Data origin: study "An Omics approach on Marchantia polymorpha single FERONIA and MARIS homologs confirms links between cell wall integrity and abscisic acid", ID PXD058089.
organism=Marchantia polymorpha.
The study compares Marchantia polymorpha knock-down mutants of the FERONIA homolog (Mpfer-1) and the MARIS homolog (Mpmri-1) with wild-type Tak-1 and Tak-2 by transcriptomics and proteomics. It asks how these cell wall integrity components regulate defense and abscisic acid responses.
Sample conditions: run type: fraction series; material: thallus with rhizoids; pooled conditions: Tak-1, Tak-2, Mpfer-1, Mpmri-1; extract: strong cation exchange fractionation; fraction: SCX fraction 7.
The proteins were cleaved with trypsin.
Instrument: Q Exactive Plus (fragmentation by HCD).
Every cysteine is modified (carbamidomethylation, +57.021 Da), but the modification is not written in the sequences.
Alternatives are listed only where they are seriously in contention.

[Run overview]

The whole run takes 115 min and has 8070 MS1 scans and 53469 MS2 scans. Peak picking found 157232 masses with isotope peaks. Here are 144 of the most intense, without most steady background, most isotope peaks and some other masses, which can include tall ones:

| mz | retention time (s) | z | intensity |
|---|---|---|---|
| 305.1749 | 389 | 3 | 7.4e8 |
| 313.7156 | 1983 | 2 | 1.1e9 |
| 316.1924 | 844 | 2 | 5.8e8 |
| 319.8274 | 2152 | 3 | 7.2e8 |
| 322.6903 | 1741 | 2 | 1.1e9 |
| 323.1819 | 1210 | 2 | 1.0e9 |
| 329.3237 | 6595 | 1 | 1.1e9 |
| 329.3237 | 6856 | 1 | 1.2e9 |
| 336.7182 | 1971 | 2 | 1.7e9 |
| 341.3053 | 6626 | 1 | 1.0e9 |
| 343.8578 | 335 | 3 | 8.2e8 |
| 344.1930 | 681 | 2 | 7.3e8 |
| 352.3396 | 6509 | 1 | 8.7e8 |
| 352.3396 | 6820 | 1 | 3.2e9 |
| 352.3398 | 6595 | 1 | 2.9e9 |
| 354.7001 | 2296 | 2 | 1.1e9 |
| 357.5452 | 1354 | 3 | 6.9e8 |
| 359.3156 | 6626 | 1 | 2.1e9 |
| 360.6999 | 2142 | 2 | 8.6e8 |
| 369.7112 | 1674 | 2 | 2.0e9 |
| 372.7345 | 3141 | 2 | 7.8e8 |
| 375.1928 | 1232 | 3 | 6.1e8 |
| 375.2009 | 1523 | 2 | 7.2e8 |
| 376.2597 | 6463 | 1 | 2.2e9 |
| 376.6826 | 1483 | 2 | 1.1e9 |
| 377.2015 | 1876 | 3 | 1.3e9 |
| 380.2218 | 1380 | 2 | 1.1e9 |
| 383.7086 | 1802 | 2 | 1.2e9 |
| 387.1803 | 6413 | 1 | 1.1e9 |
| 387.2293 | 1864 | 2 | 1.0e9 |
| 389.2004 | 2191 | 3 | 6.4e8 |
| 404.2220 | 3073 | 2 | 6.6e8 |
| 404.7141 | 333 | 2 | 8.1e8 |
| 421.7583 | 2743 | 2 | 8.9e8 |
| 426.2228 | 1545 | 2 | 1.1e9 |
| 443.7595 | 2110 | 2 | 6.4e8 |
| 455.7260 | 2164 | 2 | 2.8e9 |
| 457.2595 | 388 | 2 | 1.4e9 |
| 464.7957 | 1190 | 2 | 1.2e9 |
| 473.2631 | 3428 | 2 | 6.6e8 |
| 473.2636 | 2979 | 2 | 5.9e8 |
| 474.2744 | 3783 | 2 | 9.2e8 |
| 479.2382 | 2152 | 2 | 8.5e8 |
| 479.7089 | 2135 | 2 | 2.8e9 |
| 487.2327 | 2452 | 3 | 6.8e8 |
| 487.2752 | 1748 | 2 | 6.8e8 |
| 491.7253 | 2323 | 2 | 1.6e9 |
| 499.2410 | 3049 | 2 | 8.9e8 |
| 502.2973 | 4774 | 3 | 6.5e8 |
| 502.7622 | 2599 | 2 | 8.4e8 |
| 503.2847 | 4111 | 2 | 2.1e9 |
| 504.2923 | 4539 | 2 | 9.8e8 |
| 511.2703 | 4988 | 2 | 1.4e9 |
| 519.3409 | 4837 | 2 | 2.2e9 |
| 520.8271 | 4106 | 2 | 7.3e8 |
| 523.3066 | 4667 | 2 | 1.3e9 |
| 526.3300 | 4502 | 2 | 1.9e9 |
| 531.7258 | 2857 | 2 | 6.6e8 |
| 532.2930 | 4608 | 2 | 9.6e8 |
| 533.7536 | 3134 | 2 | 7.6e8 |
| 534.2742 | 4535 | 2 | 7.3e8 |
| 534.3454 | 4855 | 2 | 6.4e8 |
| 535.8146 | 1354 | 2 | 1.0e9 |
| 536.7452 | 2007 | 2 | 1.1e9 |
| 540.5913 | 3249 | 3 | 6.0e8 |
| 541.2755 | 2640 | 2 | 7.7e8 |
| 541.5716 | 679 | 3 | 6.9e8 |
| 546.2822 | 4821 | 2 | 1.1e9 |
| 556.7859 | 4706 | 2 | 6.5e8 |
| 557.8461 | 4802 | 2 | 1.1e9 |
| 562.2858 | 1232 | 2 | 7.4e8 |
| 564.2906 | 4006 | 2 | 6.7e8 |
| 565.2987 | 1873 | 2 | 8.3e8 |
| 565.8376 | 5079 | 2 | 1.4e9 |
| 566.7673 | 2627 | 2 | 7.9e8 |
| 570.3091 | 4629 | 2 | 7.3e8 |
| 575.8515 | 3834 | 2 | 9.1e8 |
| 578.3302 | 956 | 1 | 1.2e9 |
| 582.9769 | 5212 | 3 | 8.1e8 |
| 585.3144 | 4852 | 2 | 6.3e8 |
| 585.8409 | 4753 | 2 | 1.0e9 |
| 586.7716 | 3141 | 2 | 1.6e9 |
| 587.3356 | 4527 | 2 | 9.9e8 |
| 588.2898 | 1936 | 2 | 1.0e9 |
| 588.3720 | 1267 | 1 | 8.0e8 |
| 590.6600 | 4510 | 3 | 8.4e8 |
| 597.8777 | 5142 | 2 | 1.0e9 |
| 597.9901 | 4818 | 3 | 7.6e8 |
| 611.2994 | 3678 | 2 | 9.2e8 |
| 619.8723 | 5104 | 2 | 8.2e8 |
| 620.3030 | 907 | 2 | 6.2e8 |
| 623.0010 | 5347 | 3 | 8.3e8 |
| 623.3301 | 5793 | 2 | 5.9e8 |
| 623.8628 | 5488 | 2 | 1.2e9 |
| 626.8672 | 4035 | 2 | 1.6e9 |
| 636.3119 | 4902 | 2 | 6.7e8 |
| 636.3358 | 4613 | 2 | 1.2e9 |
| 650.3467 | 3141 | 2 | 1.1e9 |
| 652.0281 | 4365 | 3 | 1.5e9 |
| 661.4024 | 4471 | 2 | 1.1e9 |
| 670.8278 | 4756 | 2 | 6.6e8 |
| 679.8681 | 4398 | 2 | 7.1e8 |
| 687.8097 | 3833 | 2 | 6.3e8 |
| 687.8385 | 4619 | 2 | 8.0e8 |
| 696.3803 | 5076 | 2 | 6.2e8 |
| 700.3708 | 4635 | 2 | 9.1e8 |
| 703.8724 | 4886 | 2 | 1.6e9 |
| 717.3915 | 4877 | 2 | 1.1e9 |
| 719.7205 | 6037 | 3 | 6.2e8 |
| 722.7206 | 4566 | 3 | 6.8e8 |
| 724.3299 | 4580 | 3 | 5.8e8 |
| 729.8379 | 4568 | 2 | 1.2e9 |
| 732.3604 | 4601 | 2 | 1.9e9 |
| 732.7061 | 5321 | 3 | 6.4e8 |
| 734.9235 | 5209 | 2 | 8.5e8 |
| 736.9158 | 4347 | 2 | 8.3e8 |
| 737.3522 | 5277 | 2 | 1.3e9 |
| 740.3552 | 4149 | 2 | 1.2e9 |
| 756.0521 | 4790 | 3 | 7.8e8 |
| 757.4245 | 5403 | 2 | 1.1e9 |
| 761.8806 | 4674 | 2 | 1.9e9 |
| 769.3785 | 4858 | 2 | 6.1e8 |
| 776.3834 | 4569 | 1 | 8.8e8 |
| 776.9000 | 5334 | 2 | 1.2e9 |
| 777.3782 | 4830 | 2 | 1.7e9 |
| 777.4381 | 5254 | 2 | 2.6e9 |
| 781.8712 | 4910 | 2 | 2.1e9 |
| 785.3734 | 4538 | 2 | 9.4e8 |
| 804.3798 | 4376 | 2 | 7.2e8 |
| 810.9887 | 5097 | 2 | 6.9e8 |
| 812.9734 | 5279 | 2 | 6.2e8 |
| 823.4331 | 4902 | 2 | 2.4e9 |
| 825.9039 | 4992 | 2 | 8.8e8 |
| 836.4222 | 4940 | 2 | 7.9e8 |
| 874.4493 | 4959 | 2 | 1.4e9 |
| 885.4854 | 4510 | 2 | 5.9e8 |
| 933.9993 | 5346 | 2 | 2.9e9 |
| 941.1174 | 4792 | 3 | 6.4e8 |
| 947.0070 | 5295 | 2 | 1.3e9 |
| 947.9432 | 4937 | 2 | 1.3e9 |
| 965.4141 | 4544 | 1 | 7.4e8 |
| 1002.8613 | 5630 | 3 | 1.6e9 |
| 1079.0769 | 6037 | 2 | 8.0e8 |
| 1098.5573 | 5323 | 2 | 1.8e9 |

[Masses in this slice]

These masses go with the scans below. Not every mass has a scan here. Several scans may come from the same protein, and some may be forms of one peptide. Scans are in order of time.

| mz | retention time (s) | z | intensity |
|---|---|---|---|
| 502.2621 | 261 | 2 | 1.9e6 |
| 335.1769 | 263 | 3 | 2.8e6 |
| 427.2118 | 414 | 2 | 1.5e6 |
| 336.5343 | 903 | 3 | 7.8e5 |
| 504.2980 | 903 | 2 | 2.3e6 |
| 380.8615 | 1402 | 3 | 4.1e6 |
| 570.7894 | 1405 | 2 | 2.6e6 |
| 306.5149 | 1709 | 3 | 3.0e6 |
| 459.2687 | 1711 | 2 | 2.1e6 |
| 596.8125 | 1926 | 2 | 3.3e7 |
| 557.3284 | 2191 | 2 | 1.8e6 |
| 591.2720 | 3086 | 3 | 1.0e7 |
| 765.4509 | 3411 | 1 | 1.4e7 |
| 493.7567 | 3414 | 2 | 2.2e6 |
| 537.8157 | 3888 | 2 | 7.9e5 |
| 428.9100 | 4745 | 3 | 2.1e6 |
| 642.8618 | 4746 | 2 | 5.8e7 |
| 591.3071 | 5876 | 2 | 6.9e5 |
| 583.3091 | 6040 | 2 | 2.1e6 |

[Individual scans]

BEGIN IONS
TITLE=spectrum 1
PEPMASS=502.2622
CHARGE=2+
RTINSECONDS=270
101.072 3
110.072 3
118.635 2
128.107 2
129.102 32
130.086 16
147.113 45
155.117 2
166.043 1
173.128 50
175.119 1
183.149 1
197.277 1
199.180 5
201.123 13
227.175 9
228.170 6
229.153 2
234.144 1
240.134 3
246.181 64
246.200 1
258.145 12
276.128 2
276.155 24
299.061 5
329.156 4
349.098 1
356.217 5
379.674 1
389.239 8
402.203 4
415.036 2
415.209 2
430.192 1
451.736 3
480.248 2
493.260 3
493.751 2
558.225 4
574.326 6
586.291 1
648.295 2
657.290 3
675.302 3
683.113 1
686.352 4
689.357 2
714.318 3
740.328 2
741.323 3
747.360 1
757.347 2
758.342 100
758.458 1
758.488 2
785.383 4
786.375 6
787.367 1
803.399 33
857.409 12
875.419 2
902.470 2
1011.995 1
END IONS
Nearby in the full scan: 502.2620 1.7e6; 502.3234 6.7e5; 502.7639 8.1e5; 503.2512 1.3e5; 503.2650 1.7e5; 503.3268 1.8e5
Top candidate: TVNDRGDVK
Confidence: very high
Identified fragments: 758.34 b7+, 246.18 y2+, 173.13 a2+, 147.11 y1+, 803.40 y7+, 129.10 y1-H2O+, 130.09 y1-NH3+, 201.12 b2+, 857.41 b8+, 786.38 y7-NH3+, 228.17 y2-H2O+, 574.33 y5+, 329.16 internal-DRG, 785.38 y7-H2O+, 402.20 y7++, 451.74 y8++, 493.26 p-H2O++, 229.15 y2-NH3+, 689.36 y6+, 740.33 b7-H2O+, 493.75 p-NH3++, 902.47 y8+, 379.67 b7++, 586.29 b5+, 430.19 b4+

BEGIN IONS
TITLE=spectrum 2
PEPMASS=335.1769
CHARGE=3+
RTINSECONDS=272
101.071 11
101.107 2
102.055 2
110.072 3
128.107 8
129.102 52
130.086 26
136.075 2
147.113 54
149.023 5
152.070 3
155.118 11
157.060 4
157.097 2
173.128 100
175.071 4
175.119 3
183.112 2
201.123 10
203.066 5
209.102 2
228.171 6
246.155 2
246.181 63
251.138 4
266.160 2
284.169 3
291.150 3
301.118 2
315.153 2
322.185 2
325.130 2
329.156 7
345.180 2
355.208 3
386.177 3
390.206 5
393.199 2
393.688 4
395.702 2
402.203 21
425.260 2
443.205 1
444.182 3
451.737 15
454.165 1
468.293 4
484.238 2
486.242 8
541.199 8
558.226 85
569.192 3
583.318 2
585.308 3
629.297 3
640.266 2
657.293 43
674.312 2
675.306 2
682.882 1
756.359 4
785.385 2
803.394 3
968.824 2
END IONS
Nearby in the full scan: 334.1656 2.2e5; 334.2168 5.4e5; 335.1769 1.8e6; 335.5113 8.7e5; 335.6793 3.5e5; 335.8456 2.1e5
The same neutral mass as scan 1, at another charge and at about the same time. Recurring here: that scan's b2+, y1+, y2+, y7+, y7++ and y8++.
Top candidate: TVNDRGDVK
Confidence: very high
Identified fragments: 173.13 a2+, 246.18 y2+, 147.11 y1+, 129.10 y1-H2O+, 130.09 y1-NH3+, 402.20 y7++, 451.74 y8++, 201.12 b2+, 329.16 internal-DRG, 228.17 y2-H2O+, 393.69 y7-NH3++, 803.39 y7+, 386.18 internal-NDR, 444.18 internal-DRGD, 345.18 y6++, 101.11 imm(K), 183.11 b2-H2O+, 393.20 y7-H2O++, 785.39 y7-H2O+

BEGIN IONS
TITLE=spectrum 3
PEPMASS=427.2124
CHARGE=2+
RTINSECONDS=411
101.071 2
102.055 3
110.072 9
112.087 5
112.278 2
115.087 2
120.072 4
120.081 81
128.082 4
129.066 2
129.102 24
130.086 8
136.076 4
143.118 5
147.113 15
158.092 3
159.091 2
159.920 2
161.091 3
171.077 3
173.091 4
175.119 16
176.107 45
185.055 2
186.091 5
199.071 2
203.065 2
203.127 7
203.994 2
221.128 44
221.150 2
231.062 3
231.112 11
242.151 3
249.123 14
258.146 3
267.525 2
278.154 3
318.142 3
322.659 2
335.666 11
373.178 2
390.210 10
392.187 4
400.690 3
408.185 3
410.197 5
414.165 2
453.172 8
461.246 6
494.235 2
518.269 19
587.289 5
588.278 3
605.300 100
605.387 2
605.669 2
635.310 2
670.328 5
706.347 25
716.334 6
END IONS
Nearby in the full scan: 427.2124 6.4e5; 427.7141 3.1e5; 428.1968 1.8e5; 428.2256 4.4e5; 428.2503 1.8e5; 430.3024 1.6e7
Top candidate: FTSGASQR
Confidence: very high
Identified fragments: 605.30 y6+, 120.08 imm(F), 221.13 a2+, 706.35 y7+, 518.27 y5+, 175.12 y1+, 249.12 b2+, 231.11 b2-H2O+, 390.21 y3+, 461.25 y4+, 112.09 imm(R-NH3), 587.29 y6-H2O+, 318.14 b3-H2O+, 158.09 y1-NH3+, 588.28 y6-NH3+, 101.07 imm(Q), 129.07 internal-GA

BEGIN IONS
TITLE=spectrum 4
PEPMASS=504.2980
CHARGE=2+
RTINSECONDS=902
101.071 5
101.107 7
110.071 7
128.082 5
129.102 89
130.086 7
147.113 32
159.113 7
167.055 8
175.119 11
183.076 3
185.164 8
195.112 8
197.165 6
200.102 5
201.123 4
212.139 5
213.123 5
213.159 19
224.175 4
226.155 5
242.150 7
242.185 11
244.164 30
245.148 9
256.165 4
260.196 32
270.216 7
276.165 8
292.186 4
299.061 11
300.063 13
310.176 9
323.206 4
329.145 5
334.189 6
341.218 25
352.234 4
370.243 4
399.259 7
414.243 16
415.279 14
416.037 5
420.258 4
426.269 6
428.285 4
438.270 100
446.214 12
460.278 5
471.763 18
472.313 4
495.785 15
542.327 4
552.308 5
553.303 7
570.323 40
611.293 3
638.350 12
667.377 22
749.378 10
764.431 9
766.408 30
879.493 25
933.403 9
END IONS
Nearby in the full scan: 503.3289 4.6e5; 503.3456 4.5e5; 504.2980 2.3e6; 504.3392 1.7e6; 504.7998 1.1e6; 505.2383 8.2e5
Top candidate: KLQAEPPPK
Confidence: very high
Identified fragments: 438.27 y4+, 129.10 y1-H2O+, 570.32 b5+, 147.11 y1+, 766.41 y7+, 244.16 y2+, 879.49 y8+, 341.22 y3+, 667.38 b6+, 495.79 p-NH3++, 638.35 y6+, 242.19 b2+, 749.38 y7-NH3+, 764.43 b7+, 195.11 internal-PP, 101.11 a1+, 130.09 y1-NH3+, 242.15 internal-LQ, 334.19 b6++, 226.16 y2-H2O+, 200.10 internal-QA, 101.07 imm(Q), 552.31 b5-H2O+, 329.15 internal-QAE, 212.14 b4-H2O++, 370.24 b3+, 224.18 b2-H2O+, 542.33 a5+, 420.26 y4-H2O+, 352.23 b3-H2O+, 323.21 y3-H2O+

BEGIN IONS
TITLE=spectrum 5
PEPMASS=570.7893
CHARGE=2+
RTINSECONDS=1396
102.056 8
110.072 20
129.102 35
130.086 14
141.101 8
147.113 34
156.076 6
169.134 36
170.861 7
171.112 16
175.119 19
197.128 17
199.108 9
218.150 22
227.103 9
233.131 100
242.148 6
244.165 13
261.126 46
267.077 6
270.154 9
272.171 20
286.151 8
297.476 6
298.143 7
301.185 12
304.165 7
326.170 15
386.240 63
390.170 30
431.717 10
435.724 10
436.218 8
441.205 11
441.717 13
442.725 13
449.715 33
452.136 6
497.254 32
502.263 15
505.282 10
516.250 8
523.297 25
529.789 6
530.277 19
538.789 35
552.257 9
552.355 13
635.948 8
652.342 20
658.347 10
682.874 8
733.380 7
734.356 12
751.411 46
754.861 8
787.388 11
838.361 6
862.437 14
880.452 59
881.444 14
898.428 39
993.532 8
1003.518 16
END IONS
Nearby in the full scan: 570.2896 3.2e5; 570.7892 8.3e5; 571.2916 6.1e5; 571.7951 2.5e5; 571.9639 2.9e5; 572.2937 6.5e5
Top candidate: M[+15.9949]LEVEHPAAK
Confidence: very high
Identified fragments: 233.13 a2+, 386.24 y4+, 880.45 y8+, 751.41 y7+, 261.13 b2+, 538.79 p-CH4SO++, 129.10 y1-H2O+, 147.11 y1+, 390.17 b3+, 523.30 y5+, 218.15 y2+, 110.07 imm(H), 652.34 y6+, 197.13 b2-CH4SO+, 326.17 b3-CH4SO+, 862.44 y8-H2O+, 130.09 y1-NH3+, 102.06 imm(E), 993.53 y9+

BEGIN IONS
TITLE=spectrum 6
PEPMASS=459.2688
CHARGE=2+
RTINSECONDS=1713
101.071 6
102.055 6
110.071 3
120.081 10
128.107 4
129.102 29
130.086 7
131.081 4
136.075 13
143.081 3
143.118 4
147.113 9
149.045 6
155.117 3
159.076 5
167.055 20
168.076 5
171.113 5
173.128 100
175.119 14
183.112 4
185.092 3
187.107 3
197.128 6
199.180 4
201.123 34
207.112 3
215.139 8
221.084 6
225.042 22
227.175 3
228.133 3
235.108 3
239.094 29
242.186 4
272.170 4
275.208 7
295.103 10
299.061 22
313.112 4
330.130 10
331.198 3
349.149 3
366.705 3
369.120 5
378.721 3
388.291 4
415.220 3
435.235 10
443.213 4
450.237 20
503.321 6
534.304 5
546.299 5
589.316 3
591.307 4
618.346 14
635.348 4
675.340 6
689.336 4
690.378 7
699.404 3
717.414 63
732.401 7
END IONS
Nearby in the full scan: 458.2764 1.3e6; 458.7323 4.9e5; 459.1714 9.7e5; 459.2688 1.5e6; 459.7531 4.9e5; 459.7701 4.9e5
Top candidate: TVVDDLKK
Confidence: very high
Identified fragments: 173.13 a2+, 717.41 y6+, 201.12 b2+, 129.10 y1-H2O+, 618.35 y5+, 330.13 internal-VDD, 147.11 y1+, 275.21 y2+, 130.09 y1-NH3+, 503.32 y4+, 388.29 y3+, 443.21 internal-VDDL, 183.11 b2-H2O+, 699.40 y6-H2O+, 415.22 b4+
Looks chimeric with: QGPTVYPR, charge 2, m/z 459.25; its peaks: 175.12 y1+, 272.17 y2+, 435.24 y3+, 534.30 y4+, 635.35 y5+, 732.40 y6+

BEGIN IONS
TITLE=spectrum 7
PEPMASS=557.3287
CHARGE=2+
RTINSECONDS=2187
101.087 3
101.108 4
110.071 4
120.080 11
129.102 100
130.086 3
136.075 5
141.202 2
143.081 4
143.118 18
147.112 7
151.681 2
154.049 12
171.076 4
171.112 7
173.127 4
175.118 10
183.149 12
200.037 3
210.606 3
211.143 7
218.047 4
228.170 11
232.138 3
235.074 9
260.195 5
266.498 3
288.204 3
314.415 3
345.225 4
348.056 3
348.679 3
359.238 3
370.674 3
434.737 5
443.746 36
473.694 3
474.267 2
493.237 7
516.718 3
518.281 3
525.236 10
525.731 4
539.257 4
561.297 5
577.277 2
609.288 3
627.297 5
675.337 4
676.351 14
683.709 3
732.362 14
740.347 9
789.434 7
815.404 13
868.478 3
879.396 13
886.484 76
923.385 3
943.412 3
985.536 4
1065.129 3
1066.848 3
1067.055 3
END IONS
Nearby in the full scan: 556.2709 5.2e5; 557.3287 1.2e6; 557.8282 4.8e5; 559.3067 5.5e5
Top candidate: KVPLTGEELK
Confidence: very high
Identified fragments: 129.10 y1-H2O+, 886.48 y8+, 443.75 y8++, 676.35 y6+, 228.17 b2+, 789.43 y7+, 211.14 b2-NH3+, 147.11 y1+, 260.20 y2+, 627.30 internal-PLTGEE, 434.74 y8-H2O++, 101.11 a1+, 868.48 y8-H2O+, 130.09 y1-NH3+, 518.28 y4+
Looks chimeric with: SM[+15.9949]M[+15.9949]GNSDLAR, charge 2, m/z 557.24; its peaks: 175.12 y1+, 235.07 b2+, 359.24 y3+, 474.27 y4+, 561.30 y5+, 675.34 y6+, 732.36 y7+, 879.40 y8+

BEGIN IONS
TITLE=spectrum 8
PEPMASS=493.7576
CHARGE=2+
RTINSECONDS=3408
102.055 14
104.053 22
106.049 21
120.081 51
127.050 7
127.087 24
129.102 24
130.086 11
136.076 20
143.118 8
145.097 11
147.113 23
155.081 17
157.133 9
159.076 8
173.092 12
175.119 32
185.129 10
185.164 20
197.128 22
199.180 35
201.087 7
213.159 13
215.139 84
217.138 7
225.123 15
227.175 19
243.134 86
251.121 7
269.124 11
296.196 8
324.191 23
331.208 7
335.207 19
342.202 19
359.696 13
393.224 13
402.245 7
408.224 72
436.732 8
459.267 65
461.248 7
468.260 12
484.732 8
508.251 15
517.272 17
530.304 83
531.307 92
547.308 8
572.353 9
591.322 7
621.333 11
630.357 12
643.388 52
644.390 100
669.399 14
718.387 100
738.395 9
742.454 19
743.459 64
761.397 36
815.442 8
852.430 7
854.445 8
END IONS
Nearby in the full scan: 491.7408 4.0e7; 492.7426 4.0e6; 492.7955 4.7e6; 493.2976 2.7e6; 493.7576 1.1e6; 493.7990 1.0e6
Top candidate: GGGPPIDAFR
Confidence: very high
Identified fragments: 718.39 y6+, 408.22 y7++, 120.08 imm(F), 175.12 y1+, 508.25 y4+, 393.22 y3+, 359.70 y6++, 621.33 y5+, 269.12 b4+, 436.73 y8++, 815.44 y7+, 854.45 y8-H2O+, 461.25 b6-H2O+

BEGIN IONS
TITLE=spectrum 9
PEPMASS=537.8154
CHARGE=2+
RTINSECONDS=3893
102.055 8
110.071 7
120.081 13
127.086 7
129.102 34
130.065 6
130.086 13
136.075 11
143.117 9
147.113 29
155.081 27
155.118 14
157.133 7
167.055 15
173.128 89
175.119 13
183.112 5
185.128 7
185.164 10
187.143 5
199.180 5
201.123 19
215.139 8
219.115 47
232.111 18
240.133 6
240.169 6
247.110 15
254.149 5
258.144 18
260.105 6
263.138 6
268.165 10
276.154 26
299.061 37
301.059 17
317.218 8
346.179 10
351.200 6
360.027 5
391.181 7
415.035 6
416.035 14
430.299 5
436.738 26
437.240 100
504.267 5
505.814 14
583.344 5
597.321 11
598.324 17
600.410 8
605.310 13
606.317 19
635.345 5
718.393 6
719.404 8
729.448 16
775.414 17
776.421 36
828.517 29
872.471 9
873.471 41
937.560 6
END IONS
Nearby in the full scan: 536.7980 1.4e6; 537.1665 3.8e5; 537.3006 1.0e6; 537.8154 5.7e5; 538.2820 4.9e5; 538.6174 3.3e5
Top candidate: M[+15.9949]VVEAVLAVK
Confidence: very high
Identified fragments: 219.12 a2+, 129.10 y1-H2O+, 828.52 y8+, 147.11 y1+, 729.45 y7+, 247.11 b2+, 505.81 p-CH4SO++, 130.09 y1-NH3+, 346.18 b3+, 102.06 imm(E), 600.41 y6+, 317.22 y3+, 430.30 y4+, 183.11 b2-CH4SO+
Looks chimeric with: SLPGITIDEK, charge 2, m/z 536.80; its peaks: 201.12 b2+, 276.15 y2+, 391.18 y3+, 504.27 y4+, 605.31 y5+, 718.39 y6+, 775.41 y7+, 872.47 y8+

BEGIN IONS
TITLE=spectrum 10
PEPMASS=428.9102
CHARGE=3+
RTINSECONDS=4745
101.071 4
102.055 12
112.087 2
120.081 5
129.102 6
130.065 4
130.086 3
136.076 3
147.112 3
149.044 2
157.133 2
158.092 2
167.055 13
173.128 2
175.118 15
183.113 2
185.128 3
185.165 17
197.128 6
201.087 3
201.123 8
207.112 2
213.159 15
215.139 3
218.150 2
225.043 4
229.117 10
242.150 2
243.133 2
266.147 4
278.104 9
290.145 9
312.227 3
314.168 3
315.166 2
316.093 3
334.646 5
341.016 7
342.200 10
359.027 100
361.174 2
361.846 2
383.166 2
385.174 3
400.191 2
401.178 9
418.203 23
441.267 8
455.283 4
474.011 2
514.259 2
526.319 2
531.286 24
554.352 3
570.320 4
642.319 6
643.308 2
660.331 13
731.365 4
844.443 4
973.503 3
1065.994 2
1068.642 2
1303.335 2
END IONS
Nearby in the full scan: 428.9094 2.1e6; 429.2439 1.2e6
Top candidate: VLVELAELQDR
Confidence: very high
Identified fragments: 531.29 y4+, 418.20 y3+, 185.17 a2+, 213.16 b2+, 175.12 y1+, 660.33 y5+, 102.06 imm(E), 342.20 internal-LVE, 401.18 y3-NH3+, 290.15 y2+, 441.27 b4+, 642.32 y5-H2O+, 731.37 y6+, 844.44 y7+, 266.15 y4++, 455.28 internal-LVEL, 101.07 imm(Q), 554.35 b5+, 312.23 b3+, 314.17 internal-ELA, 158.09 y1-NH3+, 643.31 y5-NH3+, 514.26 y4-NH3+, 400.19 y3-H2O+, 112.09 imm(R-NH3)

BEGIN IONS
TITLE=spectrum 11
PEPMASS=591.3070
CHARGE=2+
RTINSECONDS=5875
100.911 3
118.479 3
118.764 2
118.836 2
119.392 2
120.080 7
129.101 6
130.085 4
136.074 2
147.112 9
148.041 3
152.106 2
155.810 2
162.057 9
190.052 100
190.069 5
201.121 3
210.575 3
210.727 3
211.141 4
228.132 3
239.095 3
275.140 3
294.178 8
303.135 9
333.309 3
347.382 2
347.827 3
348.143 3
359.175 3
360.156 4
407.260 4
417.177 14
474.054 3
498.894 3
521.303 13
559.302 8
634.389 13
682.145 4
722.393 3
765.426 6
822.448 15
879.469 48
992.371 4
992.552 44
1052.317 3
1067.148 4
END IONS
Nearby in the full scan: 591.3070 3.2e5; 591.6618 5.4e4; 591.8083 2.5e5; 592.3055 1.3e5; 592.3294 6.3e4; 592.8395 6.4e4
Top candidate: no reliable match

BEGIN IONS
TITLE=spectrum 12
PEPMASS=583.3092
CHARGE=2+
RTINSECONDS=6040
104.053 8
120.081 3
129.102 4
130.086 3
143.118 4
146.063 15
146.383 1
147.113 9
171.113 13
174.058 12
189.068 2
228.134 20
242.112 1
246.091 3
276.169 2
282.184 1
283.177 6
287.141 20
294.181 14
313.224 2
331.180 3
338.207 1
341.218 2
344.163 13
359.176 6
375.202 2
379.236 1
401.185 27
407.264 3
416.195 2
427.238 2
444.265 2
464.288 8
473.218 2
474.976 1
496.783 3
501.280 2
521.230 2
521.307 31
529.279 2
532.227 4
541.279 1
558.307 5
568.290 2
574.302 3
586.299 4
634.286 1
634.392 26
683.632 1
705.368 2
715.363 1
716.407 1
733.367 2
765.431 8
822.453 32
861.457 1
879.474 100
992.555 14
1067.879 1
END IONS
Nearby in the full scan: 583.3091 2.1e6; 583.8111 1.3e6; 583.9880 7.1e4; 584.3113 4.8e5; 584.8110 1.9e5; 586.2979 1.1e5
Top candidate: no reliable match

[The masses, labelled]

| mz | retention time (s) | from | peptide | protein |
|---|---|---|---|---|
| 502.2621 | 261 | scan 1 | TVNDRGDVK | T-complex protein 1 subunit alpha (A0AAF6BV28) |
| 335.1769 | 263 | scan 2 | TVNDRGDVK | T-complex protein 1 subunit alpha (A0AAF6BV28) |
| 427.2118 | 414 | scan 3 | FTSGASQR | Cleavage and polyadenylation specificity factor subunit 2 (A0A176VMN1) |
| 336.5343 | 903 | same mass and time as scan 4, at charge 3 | KLQAEPPPK | Cleavage and polyadenylation specificity factor subunit 2 (A0A176VMN1) |
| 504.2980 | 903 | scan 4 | KLQAEPPPK | Cleavage and polyadenylation specificity factor subunit 2 (A0A176VMN1) |
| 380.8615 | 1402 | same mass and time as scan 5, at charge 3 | M[+15.9949]LEVEHPAAK | T-complex protein 1 subunit alpha (A0AAF6BV28) |
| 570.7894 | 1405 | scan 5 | M[+15.9949]LEVEHPAAK | T-complex protein 1 subunit alpha (A0AAF6BV28) |
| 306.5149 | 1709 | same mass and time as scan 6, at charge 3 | TVVDDLKK | FYVE-type domain-containing protein (A0AAF6ATW1) |
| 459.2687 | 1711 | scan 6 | TVVDDLKK | FYVE-type domain-containing protein (A0AAF6ATW1) |
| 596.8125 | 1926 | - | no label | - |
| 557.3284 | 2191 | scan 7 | KVPLTGEELK | Cleavage and polyadenylation specificity factor subunit 2 (A0A176VMN1) |
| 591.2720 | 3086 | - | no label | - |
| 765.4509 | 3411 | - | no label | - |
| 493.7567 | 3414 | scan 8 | GGGPPIDAFR | FYVE-type domain-containing protein (A0AAF6ATW1) |
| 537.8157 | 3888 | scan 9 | M[+15.9949]VVEAVLAVK | T-complex protein 1 subunit alpha (A0AAF6BV28) |
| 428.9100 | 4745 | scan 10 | VLVELAELQDR | T-complex protein 1 subunit alpha (A0AAF6BV28) |
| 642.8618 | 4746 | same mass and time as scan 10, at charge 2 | VLVELAELQDR | T-complex protein 1 subunit alpha (A0AAF6BV28) |
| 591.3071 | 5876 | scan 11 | no label | - |
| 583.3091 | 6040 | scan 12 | no label | - |

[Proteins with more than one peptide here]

- Scans 1, 2, 5, 9 and 10: 4 peptides of T-complex protein 1 subunit alpha (Mp_7g01530, A0AAF6BV28). These scans cover residues 65-85 and 172-190 of its 544 residues.
- Scans 3, 4 and 7: 3 peptides of Cleavage and polyadenylation specificity factor subunit 2 (AXG93_4012s1460, A0A176VMN1). These scans cover residues 373-381, 390-399 and 449-456 of its 788 residues.
- Scans 6 and 8: 2 peptides of FYVE-type domain-containing protein (Mp_1g24610, A0AAF6ATW1). These scans cover residues 243-252 and 877-884 of its 1177 residues.